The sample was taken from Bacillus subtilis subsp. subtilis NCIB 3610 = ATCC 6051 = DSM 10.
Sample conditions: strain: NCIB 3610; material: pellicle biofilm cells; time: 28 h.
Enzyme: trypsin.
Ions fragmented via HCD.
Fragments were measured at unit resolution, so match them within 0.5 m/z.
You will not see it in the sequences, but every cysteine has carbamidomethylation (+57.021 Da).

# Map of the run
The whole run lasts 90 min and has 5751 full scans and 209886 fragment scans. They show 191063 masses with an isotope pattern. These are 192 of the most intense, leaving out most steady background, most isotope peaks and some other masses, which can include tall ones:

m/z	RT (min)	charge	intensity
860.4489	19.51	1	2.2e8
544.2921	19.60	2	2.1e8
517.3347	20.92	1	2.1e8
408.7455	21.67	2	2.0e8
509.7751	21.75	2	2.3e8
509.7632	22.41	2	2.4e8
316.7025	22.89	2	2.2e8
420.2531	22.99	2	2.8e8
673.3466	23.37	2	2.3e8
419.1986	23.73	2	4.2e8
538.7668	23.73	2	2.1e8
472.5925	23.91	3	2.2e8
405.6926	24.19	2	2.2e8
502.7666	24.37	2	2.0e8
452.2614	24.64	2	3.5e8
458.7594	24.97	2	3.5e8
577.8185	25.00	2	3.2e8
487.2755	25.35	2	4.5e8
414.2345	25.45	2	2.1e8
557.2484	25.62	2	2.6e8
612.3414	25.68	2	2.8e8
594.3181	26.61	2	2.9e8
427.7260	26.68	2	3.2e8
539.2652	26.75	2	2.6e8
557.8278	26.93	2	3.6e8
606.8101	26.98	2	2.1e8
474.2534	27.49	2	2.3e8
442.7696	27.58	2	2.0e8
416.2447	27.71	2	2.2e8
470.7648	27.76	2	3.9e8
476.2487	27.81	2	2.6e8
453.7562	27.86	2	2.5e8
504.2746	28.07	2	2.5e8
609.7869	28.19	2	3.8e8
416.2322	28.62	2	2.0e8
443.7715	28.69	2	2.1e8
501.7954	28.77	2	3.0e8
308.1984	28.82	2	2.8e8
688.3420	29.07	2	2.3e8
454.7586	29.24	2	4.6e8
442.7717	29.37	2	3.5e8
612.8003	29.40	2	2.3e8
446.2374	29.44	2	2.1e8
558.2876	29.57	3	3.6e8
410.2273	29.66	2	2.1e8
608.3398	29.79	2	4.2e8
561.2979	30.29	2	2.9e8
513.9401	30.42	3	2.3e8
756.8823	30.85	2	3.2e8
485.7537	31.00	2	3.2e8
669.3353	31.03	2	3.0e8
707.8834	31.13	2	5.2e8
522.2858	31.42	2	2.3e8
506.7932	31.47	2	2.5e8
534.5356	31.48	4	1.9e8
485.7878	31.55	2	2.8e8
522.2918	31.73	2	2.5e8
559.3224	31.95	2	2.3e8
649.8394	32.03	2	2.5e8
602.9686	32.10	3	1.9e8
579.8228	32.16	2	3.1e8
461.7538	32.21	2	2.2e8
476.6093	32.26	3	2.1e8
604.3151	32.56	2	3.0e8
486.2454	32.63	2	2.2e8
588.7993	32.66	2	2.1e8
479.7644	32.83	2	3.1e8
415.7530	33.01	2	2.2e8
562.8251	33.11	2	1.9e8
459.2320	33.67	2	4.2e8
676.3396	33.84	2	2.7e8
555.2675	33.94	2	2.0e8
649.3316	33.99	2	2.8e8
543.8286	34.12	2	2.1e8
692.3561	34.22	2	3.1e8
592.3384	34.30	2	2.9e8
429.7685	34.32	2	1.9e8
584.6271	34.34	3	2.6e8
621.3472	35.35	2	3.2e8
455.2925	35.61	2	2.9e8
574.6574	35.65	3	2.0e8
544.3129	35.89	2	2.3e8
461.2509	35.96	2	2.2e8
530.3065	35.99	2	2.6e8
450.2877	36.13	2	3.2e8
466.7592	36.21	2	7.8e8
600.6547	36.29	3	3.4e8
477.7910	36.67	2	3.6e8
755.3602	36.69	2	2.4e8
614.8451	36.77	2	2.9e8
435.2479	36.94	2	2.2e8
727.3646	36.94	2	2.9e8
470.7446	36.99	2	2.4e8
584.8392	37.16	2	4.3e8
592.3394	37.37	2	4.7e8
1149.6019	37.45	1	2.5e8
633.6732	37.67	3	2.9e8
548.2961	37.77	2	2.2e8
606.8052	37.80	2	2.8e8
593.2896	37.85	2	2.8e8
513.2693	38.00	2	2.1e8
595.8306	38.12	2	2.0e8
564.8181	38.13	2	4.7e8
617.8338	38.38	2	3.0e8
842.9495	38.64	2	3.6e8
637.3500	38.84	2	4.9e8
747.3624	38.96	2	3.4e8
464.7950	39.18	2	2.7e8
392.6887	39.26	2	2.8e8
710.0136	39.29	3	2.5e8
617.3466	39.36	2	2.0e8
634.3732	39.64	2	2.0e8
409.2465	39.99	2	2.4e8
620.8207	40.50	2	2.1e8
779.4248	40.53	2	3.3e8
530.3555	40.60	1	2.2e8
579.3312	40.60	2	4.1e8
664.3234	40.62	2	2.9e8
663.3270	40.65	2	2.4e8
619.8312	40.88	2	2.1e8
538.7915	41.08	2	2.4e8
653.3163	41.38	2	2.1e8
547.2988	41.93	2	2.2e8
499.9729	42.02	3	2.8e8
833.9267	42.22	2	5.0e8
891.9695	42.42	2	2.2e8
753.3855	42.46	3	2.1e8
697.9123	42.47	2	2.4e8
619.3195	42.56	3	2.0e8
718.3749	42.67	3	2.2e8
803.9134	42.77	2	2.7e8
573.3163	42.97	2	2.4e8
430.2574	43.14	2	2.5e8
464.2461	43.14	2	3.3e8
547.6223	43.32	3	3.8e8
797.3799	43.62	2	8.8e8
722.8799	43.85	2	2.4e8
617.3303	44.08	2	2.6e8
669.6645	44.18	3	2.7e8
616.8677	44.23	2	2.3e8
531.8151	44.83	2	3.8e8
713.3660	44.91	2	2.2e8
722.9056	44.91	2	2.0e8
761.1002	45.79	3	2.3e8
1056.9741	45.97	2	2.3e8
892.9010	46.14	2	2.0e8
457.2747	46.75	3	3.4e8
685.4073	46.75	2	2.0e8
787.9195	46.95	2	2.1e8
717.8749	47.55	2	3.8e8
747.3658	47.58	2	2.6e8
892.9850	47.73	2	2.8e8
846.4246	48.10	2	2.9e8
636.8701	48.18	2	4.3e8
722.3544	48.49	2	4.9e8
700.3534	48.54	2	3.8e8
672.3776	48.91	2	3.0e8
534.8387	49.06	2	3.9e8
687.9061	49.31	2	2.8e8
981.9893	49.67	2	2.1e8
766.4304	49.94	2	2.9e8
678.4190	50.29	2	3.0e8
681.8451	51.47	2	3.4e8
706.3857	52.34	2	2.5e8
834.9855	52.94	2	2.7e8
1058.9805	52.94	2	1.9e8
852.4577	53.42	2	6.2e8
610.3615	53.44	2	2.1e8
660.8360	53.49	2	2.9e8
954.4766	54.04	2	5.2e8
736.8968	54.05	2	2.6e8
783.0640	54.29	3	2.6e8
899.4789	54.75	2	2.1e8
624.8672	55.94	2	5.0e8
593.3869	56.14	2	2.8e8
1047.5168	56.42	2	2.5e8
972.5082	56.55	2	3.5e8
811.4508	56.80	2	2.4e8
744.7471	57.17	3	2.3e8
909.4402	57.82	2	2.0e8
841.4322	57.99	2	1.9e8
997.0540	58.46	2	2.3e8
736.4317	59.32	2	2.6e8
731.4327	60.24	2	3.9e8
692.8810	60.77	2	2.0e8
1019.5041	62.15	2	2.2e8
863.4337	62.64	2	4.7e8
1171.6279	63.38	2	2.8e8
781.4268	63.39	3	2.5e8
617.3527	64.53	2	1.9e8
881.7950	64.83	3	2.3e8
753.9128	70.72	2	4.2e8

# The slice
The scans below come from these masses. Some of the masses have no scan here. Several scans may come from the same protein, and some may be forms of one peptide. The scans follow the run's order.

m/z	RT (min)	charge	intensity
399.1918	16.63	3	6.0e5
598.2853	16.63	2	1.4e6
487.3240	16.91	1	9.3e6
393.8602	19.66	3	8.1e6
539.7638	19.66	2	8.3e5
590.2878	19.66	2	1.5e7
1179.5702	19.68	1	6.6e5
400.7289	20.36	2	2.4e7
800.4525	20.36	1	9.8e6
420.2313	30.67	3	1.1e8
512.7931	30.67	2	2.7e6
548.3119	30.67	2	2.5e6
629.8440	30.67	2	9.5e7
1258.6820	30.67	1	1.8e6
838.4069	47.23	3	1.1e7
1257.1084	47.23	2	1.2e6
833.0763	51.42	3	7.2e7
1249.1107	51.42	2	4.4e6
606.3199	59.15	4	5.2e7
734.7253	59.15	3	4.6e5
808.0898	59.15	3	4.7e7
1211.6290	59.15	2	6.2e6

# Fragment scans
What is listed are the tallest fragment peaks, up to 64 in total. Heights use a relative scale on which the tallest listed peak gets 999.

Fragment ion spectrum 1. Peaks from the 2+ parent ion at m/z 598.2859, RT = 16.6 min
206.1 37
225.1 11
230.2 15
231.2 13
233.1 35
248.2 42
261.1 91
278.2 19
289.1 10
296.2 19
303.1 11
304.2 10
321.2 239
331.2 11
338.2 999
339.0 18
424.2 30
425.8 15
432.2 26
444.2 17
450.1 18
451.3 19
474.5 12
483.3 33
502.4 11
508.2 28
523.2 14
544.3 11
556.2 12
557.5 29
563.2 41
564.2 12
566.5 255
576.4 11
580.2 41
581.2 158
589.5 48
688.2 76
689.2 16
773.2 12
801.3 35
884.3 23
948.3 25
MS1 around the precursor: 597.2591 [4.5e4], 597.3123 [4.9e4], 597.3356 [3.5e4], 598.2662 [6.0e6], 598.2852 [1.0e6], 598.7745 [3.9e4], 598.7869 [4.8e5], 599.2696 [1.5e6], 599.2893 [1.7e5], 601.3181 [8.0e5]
ID: TEDRADIM(+15.99)TK
Reliability: strong, 90%
Fragment assignments: y2 (248.2) | y8++ (483.3) | y4 (508.2) | b6 (688.2) | b6 iso1 (689.2) | b7 (801.3) | b8 (948.3)

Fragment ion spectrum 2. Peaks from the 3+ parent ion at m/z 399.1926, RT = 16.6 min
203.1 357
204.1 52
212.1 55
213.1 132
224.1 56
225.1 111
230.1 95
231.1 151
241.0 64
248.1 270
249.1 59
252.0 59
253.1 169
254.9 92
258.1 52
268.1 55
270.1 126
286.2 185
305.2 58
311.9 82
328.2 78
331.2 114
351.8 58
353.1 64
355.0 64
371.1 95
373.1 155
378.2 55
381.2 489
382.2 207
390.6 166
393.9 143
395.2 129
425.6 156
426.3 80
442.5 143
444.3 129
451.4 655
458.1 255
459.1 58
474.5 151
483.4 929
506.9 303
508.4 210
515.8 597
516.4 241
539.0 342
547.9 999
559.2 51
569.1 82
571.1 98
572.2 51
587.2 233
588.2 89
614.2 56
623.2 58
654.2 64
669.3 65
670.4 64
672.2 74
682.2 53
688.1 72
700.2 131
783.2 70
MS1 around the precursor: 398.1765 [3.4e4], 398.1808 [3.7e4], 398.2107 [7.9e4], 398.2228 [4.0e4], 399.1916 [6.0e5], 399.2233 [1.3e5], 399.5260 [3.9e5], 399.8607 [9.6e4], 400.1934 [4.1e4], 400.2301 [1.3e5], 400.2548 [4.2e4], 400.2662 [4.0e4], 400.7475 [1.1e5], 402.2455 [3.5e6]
Same neutral mass as scan 1, in a different charge state and at about the same time. Recurring here: scan 1's y2, y4 and y8++.
ID: TEDRADIM(+15.99)TK
Reliability: very strong, 99%
Fragment assignments: a2 (203.1) | b2-H2O (213.1) | y2-H2O (230.1) | b2 (231.1) | y2 (248.1) | y4++ (254.9) | b3-H2O (328.2) | y3-NH3 (378.2) | y3 (395.2) | y7++ (425.6) | y8++ (483.4) | y4 (508.4) | b9-H2O++ (516.4) | y9++ (547.9) | y5 (623.2)

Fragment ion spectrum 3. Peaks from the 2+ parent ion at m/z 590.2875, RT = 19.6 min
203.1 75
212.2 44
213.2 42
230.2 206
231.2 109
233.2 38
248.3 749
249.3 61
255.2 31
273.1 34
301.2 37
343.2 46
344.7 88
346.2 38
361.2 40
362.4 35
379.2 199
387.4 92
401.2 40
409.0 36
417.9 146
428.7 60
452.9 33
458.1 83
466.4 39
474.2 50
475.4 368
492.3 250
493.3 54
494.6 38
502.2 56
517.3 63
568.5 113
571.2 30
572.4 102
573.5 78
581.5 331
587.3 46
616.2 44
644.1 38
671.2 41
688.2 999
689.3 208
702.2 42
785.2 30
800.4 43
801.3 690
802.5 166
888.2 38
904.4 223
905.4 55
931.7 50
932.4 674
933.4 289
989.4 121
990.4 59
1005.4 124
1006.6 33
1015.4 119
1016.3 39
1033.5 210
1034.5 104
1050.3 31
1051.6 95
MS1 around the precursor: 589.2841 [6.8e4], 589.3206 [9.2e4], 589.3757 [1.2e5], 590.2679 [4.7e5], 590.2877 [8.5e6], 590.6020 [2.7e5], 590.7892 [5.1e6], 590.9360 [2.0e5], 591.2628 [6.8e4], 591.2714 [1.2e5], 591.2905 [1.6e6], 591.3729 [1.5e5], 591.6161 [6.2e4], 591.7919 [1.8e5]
Compared with scan 2, this peptide measures about 16.00 Da lighter. Shared peaks include scan 2's y2. Moved by the same mass, divided by the ion's charge: that scan's y3 to 379.2, y4 to 492.3, y7++ to 417.9, y8++ to 475.4.
ID: TEDRADIMTK
Reliability: very strong, 99%
Fragment assignments: a2 (203.1) | y2-H2O (230.2) | y2 (248.3) | b6++ (344.7) | b3 (346.2) | y3-H2O (361.2) | y3 (379.2) | y7++ (417.9) | y8++ (475.4) | y4 (492.3) | y4 iso1 (493.3) | b4 (502.2) | prec-H2O++ (581.5) | b6-NH3 (671.2) | b6 (688.2) | b6 iso1 (689.3) | b7 (801.3) | a8 (904.4) | b8 (932.4) | b8 iso1 (933.4) | a9 (1005.4) | b9-H2O (1015.4) | b9 (1033.5) | b9 iso1 (1034.5)

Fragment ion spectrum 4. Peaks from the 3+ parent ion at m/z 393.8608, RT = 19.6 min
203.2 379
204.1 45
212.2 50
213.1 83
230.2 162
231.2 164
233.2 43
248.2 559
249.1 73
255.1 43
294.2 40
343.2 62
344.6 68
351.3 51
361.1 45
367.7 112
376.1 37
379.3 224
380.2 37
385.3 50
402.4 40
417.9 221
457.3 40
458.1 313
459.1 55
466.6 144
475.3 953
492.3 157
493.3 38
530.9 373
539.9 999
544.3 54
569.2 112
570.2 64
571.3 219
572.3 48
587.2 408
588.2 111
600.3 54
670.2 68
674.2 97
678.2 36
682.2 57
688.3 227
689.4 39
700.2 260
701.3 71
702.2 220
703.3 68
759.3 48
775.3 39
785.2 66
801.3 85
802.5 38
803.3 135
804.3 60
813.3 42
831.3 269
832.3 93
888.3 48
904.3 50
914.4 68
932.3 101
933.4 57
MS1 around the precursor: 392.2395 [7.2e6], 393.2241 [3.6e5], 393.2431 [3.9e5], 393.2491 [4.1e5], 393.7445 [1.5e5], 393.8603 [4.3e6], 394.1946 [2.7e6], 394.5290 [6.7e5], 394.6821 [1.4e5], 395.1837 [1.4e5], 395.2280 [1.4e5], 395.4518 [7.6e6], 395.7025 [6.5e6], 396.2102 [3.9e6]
The same neutral mass as scan 3, at another charge and at about the same time. Shared peaks include that scan's b6++, b7, b8, y2, y3, y4, y7++ and y8++.
ID: TEDRADIMTK
Reliability: very strong, 99%
Fragment assignments: a2 (203.2) | b2-H2O (213.1) | y2-H2O (230.2) | b2 or y2-NH3 (231.2) | y2 (248.2) | b6++ (344.6) | y3 (379.3) | y3 iso1 (380.2) | y7++ (417.9) | b8++ or y8-H2O++ (466.6) | y8++ (475.3) | y4 (492.3) | y4 iso1 (493.3) | y9-H2O++ (530.9) | y9++ (539.9) | b6 (688.3) | b6 iso1 (689.4) | b7 (801.3) | b7 iso1 (802.5) | b8-H2O (914.4) | b8 (932.3) | b8 iso1 (933.4)

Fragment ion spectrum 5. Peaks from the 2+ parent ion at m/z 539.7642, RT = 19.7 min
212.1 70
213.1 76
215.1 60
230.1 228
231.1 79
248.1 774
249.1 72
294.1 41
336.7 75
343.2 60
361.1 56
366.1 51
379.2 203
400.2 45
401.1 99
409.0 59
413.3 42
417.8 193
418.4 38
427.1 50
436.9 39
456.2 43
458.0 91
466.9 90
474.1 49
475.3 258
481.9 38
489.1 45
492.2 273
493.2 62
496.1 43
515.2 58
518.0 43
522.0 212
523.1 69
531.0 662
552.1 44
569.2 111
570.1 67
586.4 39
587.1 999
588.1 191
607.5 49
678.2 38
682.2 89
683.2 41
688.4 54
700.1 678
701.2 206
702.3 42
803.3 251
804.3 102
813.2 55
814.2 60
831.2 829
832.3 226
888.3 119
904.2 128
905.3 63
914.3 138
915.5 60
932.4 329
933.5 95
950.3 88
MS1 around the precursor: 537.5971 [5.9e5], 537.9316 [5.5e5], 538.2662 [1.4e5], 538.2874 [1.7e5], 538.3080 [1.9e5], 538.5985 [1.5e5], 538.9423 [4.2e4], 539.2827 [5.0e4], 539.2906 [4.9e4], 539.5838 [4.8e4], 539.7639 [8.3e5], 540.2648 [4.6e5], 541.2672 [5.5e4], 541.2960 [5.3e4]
Against scan 3, this peptide measures about 101.05 Da lighter. The two peak together, so the shorter may have broken off the longer in the ion source. Recurring here: that scan's y2, y3, y4, y7++ and y8++. Shifted by that mass: that scan's b4 to 401.1 (b3 here), b6 to 587.1 (b5 here), b7 to 700.1 (b6 here), b8 to 831.2 (b7 here), b9 to 932.4 (b8 here).
ID: EDRADIMTK
Reliability: very strong, 99%
Fragment assignments: y2-H2O (230.1) | y2 (248.1) | y3-H2O (361.1) | y3 (379.2) | b3 (401.1) | y7++ (417.8) | y4-H2O (474.1) | y8++ (475.3) | y4 (492.2) | y4 iso1 (493.2) | prec-H2O++ (531.0) | b5-H2O (569.2) | b5 (587.1) | b5 iso1 (588.1) | y6 (678.2) | b6-H2O (682.2) | b6 (700.1) | b6 iso1 (701.2) | a7 (803.3) | b7-NH3 (814.2) | b7 (831.2) | b7 iso1 (832.3) | b8-H2O (914.3) | b8-H2O iso1 (915.5) | b8 (932.4) | b8 iso1 (933.5)

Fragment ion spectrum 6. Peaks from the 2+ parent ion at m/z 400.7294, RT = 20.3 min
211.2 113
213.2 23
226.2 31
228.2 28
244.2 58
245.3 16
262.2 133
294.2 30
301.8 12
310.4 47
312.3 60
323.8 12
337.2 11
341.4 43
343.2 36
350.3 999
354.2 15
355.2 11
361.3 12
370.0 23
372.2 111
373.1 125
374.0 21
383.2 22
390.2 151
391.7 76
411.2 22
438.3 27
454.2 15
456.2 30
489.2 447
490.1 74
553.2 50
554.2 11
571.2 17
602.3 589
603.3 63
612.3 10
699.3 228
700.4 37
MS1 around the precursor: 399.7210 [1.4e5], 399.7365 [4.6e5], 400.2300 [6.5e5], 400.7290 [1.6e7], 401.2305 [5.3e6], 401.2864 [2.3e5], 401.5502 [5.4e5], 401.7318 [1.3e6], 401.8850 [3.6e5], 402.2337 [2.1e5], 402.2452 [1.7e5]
ID: TPLVQDK
Reliability: very strong, 99%
Fragment assignments: y2-H2O (244.2) | y2 (262.2) | b3-H2O (294.2) | b3 (312.3) | y6++ (350.3) | y3-H2O (372.2) | y3-NH3 (373.1) | y3-NH3 iso1 (374.0) | y3 (390.2) | prec-H2O++ (391.7) | b4 (411.2) | y4 (489.2) | y4 iso1 (490.1) | y5 (602.3) | y5 iso1 (603.3) | y6 (699.3) | y6 iso1 (700.4)

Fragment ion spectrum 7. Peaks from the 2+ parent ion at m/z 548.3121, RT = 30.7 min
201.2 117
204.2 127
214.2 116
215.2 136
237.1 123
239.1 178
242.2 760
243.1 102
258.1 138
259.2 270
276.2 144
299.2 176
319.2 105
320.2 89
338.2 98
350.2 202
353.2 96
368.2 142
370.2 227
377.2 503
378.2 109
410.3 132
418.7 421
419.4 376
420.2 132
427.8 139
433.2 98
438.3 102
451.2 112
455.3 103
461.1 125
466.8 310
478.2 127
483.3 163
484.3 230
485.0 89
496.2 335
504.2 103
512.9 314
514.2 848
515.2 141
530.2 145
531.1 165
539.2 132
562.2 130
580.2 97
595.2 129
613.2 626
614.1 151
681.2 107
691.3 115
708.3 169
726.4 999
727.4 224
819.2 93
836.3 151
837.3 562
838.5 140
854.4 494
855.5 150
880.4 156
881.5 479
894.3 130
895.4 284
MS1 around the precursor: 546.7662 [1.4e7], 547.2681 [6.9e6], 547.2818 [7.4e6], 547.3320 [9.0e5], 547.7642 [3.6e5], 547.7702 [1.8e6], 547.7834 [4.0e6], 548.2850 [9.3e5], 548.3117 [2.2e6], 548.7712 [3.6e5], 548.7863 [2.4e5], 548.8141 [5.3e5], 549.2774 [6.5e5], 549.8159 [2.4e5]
ID: AGLQLVHTEK
Reliability: very strong, 99%
Fragment assignments: a3 (214.2) | b3 (242.2) | y2-H2O (258.1) | y2 (276.2) | b4-NH3 (353.2) | b4 (370.2) | y3 (377.2) | y3 iso1 (378.2) | y7++ (427.8) | b5 (483.3) | y8++ (484.3) | y4-H2O (496.2) | y9++ (512.9) | y4 (514.2) | y4 iso1 (515.2) | prec-H2O++ (539.2) | y5-H2O (595.2) | y5 (613.2) | y5 iso1 (614.1) | y6 (726.4) | y6 iso1 (727.4) | y7 (854.4) | y7 iso1 (855.5)

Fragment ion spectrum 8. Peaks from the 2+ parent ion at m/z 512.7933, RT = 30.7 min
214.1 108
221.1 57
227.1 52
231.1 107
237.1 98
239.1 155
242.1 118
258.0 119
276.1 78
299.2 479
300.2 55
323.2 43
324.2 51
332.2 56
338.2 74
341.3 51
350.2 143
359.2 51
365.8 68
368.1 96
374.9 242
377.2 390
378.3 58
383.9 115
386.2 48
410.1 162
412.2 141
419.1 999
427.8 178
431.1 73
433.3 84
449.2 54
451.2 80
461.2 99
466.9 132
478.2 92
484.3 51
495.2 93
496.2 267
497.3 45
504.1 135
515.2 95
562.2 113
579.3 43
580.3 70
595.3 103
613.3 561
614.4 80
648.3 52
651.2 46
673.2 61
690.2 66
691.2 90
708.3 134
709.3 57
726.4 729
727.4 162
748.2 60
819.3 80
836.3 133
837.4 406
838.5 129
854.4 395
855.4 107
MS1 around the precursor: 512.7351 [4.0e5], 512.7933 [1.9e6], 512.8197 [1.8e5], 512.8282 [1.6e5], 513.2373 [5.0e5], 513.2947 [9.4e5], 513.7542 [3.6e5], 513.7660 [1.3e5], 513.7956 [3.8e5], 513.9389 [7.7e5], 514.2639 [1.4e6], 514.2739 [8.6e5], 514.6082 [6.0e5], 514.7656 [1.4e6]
Against scan 7, the neutral mass is about 71.04 Da lighter. The two peak together, so the shorter may have broken off the longer in the ion source. Recurring here: that scan's y2, y3, y5, y6, y7, y7++ and y8++. Moved by the same mass: scan 7's b4 to 299.2 (b3 here), b5 to 412.2 (b4 here).
ID: GLQLVHTEK
Reliability: very strong, 99%
Fragment assignments: y2 (276.1) | b3 (299.2) | y3-H2O (359.2) | y3 (377.2) | y3 iso1 (378.3) | b4 (412.2) | y7++ (427.8) | y8++ (484.3) | y4-H2O (496.2) | y5-H2O (595.3) | y5 (613.3) | y5 iso1 (614.4) | b6 (648.3) | y6-H2O (708.3) | y6 (726.4) | y6 iso1 (727.4) | y7-NH3 (837.4) | y7-NH3 iso1 (838.5) | y7 (854.4) | y7 iso1 (855.4)

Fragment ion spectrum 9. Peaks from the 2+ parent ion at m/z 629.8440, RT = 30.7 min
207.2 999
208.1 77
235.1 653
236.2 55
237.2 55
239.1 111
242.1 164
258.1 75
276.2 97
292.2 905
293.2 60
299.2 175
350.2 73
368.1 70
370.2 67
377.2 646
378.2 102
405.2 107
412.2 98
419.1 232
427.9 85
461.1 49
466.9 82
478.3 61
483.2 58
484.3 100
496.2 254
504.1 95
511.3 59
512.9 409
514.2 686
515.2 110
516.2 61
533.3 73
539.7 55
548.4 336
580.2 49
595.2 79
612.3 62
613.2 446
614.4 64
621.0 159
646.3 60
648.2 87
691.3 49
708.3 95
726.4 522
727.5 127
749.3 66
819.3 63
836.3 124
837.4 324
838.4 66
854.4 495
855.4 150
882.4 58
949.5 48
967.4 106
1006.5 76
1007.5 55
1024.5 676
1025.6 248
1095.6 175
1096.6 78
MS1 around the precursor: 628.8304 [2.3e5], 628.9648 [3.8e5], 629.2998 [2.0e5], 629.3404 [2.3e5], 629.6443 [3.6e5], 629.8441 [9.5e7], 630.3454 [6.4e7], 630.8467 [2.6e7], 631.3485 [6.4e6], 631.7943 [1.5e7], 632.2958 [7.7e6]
Compared with scan 7, this peptide measures about 163.06 Da heavier. The two peak together, so the shorter may have broken off the longer in the ion source. The peaks in common include scan 7's y3, y4, y5, y6, y7, y7++, y8++ and y9++. Shifted by that mass: that scan's b3 to 405.2 (b4 here), b4 to 533.3 (b5 here), b5 to 646.3 (b6 here).
ID: YAGLQLVHTEK
Reliability: very strong, 99%
Fragment assignments: a2 (207.2) | b2 (235.1) | y2-H2O (258.1) | y2 (276.2) | b3 (292.2) | y3 (377.2) | y3 iso1 (378.2) | b4 (405.2) | y7++ (427.9) | y8++ (484.3) | y4-H2O (496.2) | y9++ (512.9) | y4 (514.2) | b5 (533.3) | y10++ (548.4) | y5-H2O (595.2) | y5 (613.2) | y5 iso1 (614.4) | prec-H2O++ (621.0) | b6 (646.3) | y6-H2O (708.3) | y6 (726.4) | y6 iso1 (727.5) | y7 (854.4) | y7 iso1 (855.4) | b8 (882.4) | y8-H2O (949.5) | y8 (967.4) | y9-H2O (1006.5) | y9 (1024.5) | y9 iso1 (1025.6) | y10 (1095.6) | y10 iso1 (1096.6)

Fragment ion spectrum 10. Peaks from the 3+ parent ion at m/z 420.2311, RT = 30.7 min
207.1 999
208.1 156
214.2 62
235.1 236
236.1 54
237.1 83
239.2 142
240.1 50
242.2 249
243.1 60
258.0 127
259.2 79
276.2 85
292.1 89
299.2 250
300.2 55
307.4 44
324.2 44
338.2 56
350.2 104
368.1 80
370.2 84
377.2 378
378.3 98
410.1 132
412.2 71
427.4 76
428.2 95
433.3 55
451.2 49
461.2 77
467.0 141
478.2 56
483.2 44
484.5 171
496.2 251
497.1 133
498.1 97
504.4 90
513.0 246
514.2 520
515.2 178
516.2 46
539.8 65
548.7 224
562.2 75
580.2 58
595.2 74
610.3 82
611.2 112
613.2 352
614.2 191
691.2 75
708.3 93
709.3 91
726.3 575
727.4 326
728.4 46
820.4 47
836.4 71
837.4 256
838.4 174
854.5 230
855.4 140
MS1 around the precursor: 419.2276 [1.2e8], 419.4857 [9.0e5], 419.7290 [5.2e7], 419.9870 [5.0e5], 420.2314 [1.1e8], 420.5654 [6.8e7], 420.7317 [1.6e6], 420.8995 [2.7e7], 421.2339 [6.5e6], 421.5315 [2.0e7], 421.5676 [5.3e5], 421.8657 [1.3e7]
The same neutral mass as scan 9, in a different charge state and at about the same time. Recurring here: scan 9's y3, y4, y5, y6, y7, y7++, y8++ and y9++.
ID: YAGLQLVHTEK
Reliability: very strong, 99%
Fragment assignments: a2 (207.1) | b2 (235.1) | y2 (276.2) | b3 (292.1) | y5++ (307.4) | y3 (377.2) | y3 iso1 (378.3) | y7++ (428.2) | y8++ (484.5) | y4-H2O (496.2) | y9++ (513.0) | y4 (514.2) | y4 iso1 (515.2) | y5 (613.2) | y6 (726.3) | y6 iso1 (727.4) | y7 (854.5) | y7 iso1 (855.4)

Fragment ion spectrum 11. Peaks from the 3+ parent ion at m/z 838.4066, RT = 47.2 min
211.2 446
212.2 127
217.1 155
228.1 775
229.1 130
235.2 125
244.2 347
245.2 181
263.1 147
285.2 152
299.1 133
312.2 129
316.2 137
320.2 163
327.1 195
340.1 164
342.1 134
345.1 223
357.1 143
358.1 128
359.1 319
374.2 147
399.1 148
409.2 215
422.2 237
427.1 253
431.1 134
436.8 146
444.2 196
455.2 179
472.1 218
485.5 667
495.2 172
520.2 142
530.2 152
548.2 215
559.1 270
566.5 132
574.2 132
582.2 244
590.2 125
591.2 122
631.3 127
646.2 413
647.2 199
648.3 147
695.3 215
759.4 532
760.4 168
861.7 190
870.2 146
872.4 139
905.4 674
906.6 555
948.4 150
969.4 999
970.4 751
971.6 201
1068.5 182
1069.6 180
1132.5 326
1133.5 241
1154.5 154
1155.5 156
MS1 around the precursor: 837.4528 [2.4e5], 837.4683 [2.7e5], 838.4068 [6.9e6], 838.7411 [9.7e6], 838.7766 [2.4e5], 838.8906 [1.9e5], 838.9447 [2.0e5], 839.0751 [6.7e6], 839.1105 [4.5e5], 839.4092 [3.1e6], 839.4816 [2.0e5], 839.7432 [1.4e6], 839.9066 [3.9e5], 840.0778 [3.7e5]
ID: LNEDFGVQTDVYYPILSHM(+15.99)QK
Reliability: very strong, 99%
Fragment assignments: b2 (228.1) | b3-NH3 (340.1) | b3 (357.1) | y3 (422.2) | y7++ (436.8) | b4-NH3 (455.2) | b4 (472.1) | y8++ (485.5) | y4 (559.1) | y5 (646.2) | y5 iso1 (647.2) | y6 (759.4) | y6 iso1 (760.4) | y14++ (870.2) | y7 (872.4) | y16++ (948.4) | y8 (969.4) | y8 iso1 (970.4) | y9 (1132.5) | y9 iso1 (1133.5)

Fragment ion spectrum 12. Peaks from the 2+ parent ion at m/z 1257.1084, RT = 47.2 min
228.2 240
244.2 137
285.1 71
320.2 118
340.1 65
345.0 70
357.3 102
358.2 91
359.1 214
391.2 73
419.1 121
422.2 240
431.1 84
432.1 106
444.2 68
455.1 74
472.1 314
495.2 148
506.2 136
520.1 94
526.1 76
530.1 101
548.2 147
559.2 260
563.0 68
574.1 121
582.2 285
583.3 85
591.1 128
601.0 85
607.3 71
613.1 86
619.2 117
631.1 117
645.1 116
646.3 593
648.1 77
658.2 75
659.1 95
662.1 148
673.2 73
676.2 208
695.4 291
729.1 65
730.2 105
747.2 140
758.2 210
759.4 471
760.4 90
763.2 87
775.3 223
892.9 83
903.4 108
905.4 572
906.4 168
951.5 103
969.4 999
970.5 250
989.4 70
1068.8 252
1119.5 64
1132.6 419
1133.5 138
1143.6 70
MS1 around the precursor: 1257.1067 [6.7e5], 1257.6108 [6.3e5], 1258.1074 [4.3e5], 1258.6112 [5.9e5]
The same neutral mass as scan 11, in a different charge state and at about the same time. Shared peaks include that scan's b2, b4, y3, y4, y5, y6, y8 and y9.
ID: LNEDFGVQTDVYYPILSHM(+15.99)QK
Reliability: very strong, 99%
Fragment assignments: b2 (228.2) | b3-NH3 (340.1) | y3 (422.2) | a4 (444.2) | b4-NH3 (455.1) | b4 (472.1) | y4 (559.2) | b5 (619.2) | y5 (646.3) | b6-H2O (658.2) | b6 (676.2) | b7-NH3 (758.2) | y6 (759.4) | y6 iso1 (760.4) | b7 (775.3) | b8 (903.4) | y8 (969.4) | y8 iso1 (970.5) | b10 (1119.5) | y9 (1132.6) | y9 iso1 (1133.5) | y19++ (1143.6)

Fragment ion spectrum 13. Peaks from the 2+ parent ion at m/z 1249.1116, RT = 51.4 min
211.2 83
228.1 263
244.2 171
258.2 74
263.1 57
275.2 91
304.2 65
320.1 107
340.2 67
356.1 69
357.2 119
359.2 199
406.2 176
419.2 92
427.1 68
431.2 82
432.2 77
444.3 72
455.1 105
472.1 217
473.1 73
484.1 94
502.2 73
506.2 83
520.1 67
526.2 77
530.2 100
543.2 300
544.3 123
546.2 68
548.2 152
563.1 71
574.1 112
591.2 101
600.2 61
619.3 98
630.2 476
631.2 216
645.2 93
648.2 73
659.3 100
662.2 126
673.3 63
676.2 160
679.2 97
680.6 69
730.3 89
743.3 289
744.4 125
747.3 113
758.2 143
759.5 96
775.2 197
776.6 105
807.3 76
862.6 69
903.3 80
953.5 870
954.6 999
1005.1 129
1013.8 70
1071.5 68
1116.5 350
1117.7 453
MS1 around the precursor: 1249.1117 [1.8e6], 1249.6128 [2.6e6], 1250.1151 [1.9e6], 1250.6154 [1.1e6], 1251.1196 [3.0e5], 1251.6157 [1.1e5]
Compared with scan 11, the neutral mass is about 15.99 Da lighter. Recurring here: scan 11's b2, b3 and b4. Moved by the same mass: scan 11's y3 to 406.2, y4 to 543.2, y5 to 630.2, y6 to 743.3, y8 to 953.5.
ID: LNEDFGVQTDVYYPILSHMQK
Reliability: very strong, 99%
Fragment assignments: b2 (228.1) | y2-NH3 (258.2) | y2 (275.2) | b3-NH3 (340.2) | b3 (357.2) | y3 (406.2) | a4 (444.3) | b4-NH3 (455.1) | b4 (472.1) | b4 iso1 (473.1) | y4-NH3 (526.2) | y4 (543.2) | y4 iso1 (544.3) | a5 (591.2) | b5 (619.3) | y5 (630.2) | y5 iso1 (631.2) | a6 (648.2) | b6-NH3 (659.3) | b6 (676.2) | y6 (743.3) | y6 iso1 (744.4) | a7 or y12++ (747.3) | b7-NH3 (758.2) | b7 (775.2) | b8 (903.3) | y8 (953.5) | y9 (1116.5)

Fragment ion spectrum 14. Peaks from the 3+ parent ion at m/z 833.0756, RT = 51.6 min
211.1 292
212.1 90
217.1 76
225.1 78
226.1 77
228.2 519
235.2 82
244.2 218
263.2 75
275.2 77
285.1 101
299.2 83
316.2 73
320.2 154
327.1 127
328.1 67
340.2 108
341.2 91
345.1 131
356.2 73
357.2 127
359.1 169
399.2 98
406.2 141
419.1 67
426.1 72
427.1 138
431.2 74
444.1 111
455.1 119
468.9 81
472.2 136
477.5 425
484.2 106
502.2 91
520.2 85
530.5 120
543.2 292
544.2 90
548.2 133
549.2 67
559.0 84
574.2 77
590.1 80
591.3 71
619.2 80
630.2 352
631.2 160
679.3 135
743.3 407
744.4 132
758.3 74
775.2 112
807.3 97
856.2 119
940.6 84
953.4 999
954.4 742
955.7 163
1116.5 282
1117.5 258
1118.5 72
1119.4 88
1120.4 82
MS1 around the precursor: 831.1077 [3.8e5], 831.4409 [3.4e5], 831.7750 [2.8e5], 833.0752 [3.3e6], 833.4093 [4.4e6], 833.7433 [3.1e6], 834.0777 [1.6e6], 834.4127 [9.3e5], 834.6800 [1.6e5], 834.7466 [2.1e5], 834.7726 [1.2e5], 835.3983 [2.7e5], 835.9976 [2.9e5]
Same neutral mass as scan 13, in a different charge state and at about the same time. Shared peaks include that scan's b7, y2, y3, y4, y5, y6, y8 and y9.
ID: LNEDFGVQTDVYYPILSHMQK
Reliability: very strong, 99%
Fragment assignments: b2-NH3 (211.1) | b2 (228.2) | y2 (275.2) | b3-NH3 (340.2) | b3 (357.2) | y3 (406.2) | b4-NH3 (455.1) | b4 (472.2) | y8++ (477.5) | y4 (543.2) | y4 iso1 (544.2) | y9++ (559.0) | b5 (619.2) | y5 (630.2) | y5 iso1 (631.2) | y6 (743.3) | y6 iso1 (744.4) | b7-NH3 (758.3) | b7 (775.2) | y7 (856.2) | y8 (953.4) | y8 iso1 (954.4) | y9 (1116.5) | b10 (1119.4)

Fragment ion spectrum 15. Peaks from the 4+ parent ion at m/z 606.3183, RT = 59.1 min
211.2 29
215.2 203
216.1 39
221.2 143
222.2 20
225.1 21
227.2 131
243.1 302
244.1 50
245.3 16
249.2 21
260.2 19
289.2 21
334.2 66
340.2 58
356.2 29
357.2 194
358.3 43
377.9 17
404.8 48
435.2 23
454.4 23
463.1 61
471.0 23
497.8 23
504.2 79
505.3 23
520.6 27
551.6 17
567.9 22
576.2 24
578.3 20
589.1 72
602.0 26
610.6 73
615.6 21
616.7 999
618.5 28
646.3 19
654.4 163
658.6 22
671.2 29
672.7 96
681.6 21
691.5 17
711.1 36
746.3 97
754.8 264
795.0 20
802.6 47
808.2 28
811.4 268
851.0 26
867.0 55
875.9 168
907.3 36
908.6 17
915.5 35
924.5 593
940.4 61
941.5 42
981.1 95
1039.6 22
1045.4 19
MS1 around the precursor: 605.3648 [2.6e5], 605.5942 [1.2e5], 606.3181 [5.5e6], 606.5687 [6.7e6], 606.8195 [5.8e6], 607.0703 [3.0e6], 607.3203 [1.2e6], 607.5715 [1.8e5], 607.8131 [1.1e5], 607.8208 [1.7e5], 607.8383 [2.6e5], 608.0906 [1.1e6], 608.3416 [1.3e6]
ID: GYIELPELSEDHVWHLFPIK
Reliability: very strong, 99%
Fragment assignments: b2 (221.2) | y2-NH3 (243.1) | y2 (260.2) | b3 (334.2) | y3-NH3 (340.2) | y3 (357.2) | y3 iso1 (358.3) | b4 (463.1) | y4 (504.2) | y4 iso1 (505.3) | b5 (576.2) | y15+++ (616.7) | y16+++ (654.4) | y11++ (711.1) | y12++ (754.8) | y13++ (811.4) | y14++ (875.9) | b8 (915.5) | y7 (940.4) | y7 iso1 (941.5) | y8 (1039.6)

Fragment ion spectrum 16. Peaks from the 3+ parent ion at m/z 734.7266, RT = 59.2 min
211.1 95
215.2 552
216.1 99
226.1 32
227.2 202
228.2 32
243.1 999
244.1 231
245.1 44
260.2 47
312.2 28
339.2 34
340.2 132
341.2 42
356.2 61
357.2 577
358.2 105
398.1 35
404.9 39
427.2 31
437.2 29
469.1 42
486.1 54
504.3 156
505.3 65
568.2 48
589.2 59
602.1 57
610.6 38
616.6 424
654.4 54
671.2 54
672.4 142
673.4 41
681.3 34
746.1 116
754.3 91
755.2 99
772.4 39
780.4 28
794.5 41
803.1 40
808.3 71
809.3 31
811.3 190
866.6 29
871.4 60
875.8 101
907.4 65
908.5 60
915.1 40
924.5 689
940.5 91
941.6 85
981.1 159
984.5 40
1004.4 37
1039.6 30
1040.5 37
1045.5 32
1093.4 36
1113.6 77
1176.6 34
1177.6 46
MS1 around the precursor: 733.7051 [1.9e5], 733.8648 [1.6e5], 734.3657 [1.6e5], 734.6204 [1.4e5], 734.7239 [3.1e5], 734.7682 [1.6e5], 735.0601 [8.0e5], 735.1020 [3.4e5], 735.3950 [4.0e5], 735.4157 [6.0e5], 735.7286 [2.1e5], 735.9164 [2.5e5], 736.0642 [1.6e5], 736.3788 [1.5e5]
Relative to scan 15, the neutral mass is about 220.09 Da lighter. The two peak together, so the shorter may have broken off the longer in the ion source. Shared peaks include that scan's y2, y3, y4, y7, y8, y13++, y14++ and y15+++. Shifted by that mass: scan 15's b4 to 243.1 (b2 here), b5 to 356.2 (b3 here).
ID: IELPELSEDHVWHLFPIK
Reliability: very strong, 99%
Fragment assignments: a2 (215.2) | b4++ (227.2) | b2 (243.1) | y2 (260.2) | y3-NH3 (340.2) | b3 (356.2) | y3 (357.2) | y3 iso1 (358.2) | y4 (504.3) | y4 iso1 (505.3) | y15+++ (616.6) | y12++ or y6 (754.3) | y13++ (811.3) | y14++ (875.8) | y15++ (924.5) | y7 (940.5) | y8 (1039.6) | y9 (1176.6)

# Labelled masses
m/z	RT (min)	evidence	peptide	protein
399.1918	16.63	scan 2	TEDRADIM(+15.99)TK	ntdA
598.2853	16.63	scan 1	TEDRADIM(+15.99)TK	ntdA
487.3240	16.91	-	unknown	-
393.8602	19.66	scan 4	TEDRADIMTK	ntdA
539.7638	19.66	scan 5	EDRADIMTK	ntdA
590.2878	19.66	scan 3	TEDRADIMTK	ntdA
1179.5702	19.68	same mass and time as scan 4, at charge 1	TEDRADIMTK	ntdA
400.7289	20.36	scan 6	TPLVQDK	ntdA
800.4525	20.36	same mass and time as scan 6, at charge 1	TPLVQDK	ntdA
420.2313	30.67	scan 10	YAGLQLVHTEK	ntdA
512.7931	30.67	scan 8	GLQLVHTEK	ntdA
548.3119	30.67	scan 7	AGLQLVHTEK	ntdA
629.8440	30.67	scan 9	YAGLQLVHTEK	ntdA
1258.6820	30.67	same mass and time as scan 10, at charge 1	YAGLQLVHTEK	ntdA
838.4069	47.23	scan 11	LNEDFGVQTDVYYPILSHM(+15.99)QK	ntdA
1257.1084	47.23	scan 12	LNEDFGVQTDVYYPILSHM(+15.99)QK	ntdA
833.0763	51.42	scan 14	LNEDFGVQTDVYYPILSHMQK	ntdA
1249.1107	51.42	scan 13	LNEDFGVQTDVYYPILSHMQK	ntdA
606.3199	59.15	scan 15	GYIELPELSEDHVWHLFPIK	ntdA
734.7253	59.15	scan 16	IELPELSEDHVWHLFPIK	ntdA
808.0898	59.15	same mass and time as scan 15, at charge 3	GYIELPELSEDHVWHLFPIK	ntdA
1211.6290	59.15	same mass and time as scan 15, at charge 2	GYIELPELSEDHVWHLFPIK	ntdA

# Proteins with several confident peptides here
- Scans 1, 2, 3, 4, 5, 6, 7, 8, 9, 10, 11, 12, 13, 14, 15 and 16: 9 peptides of 3-oxo-glucose-6-phosphate:glutamate aminotransferase (ntdA, O07566). These scans cover residues 335-354 and 357-405 of its 441 residues.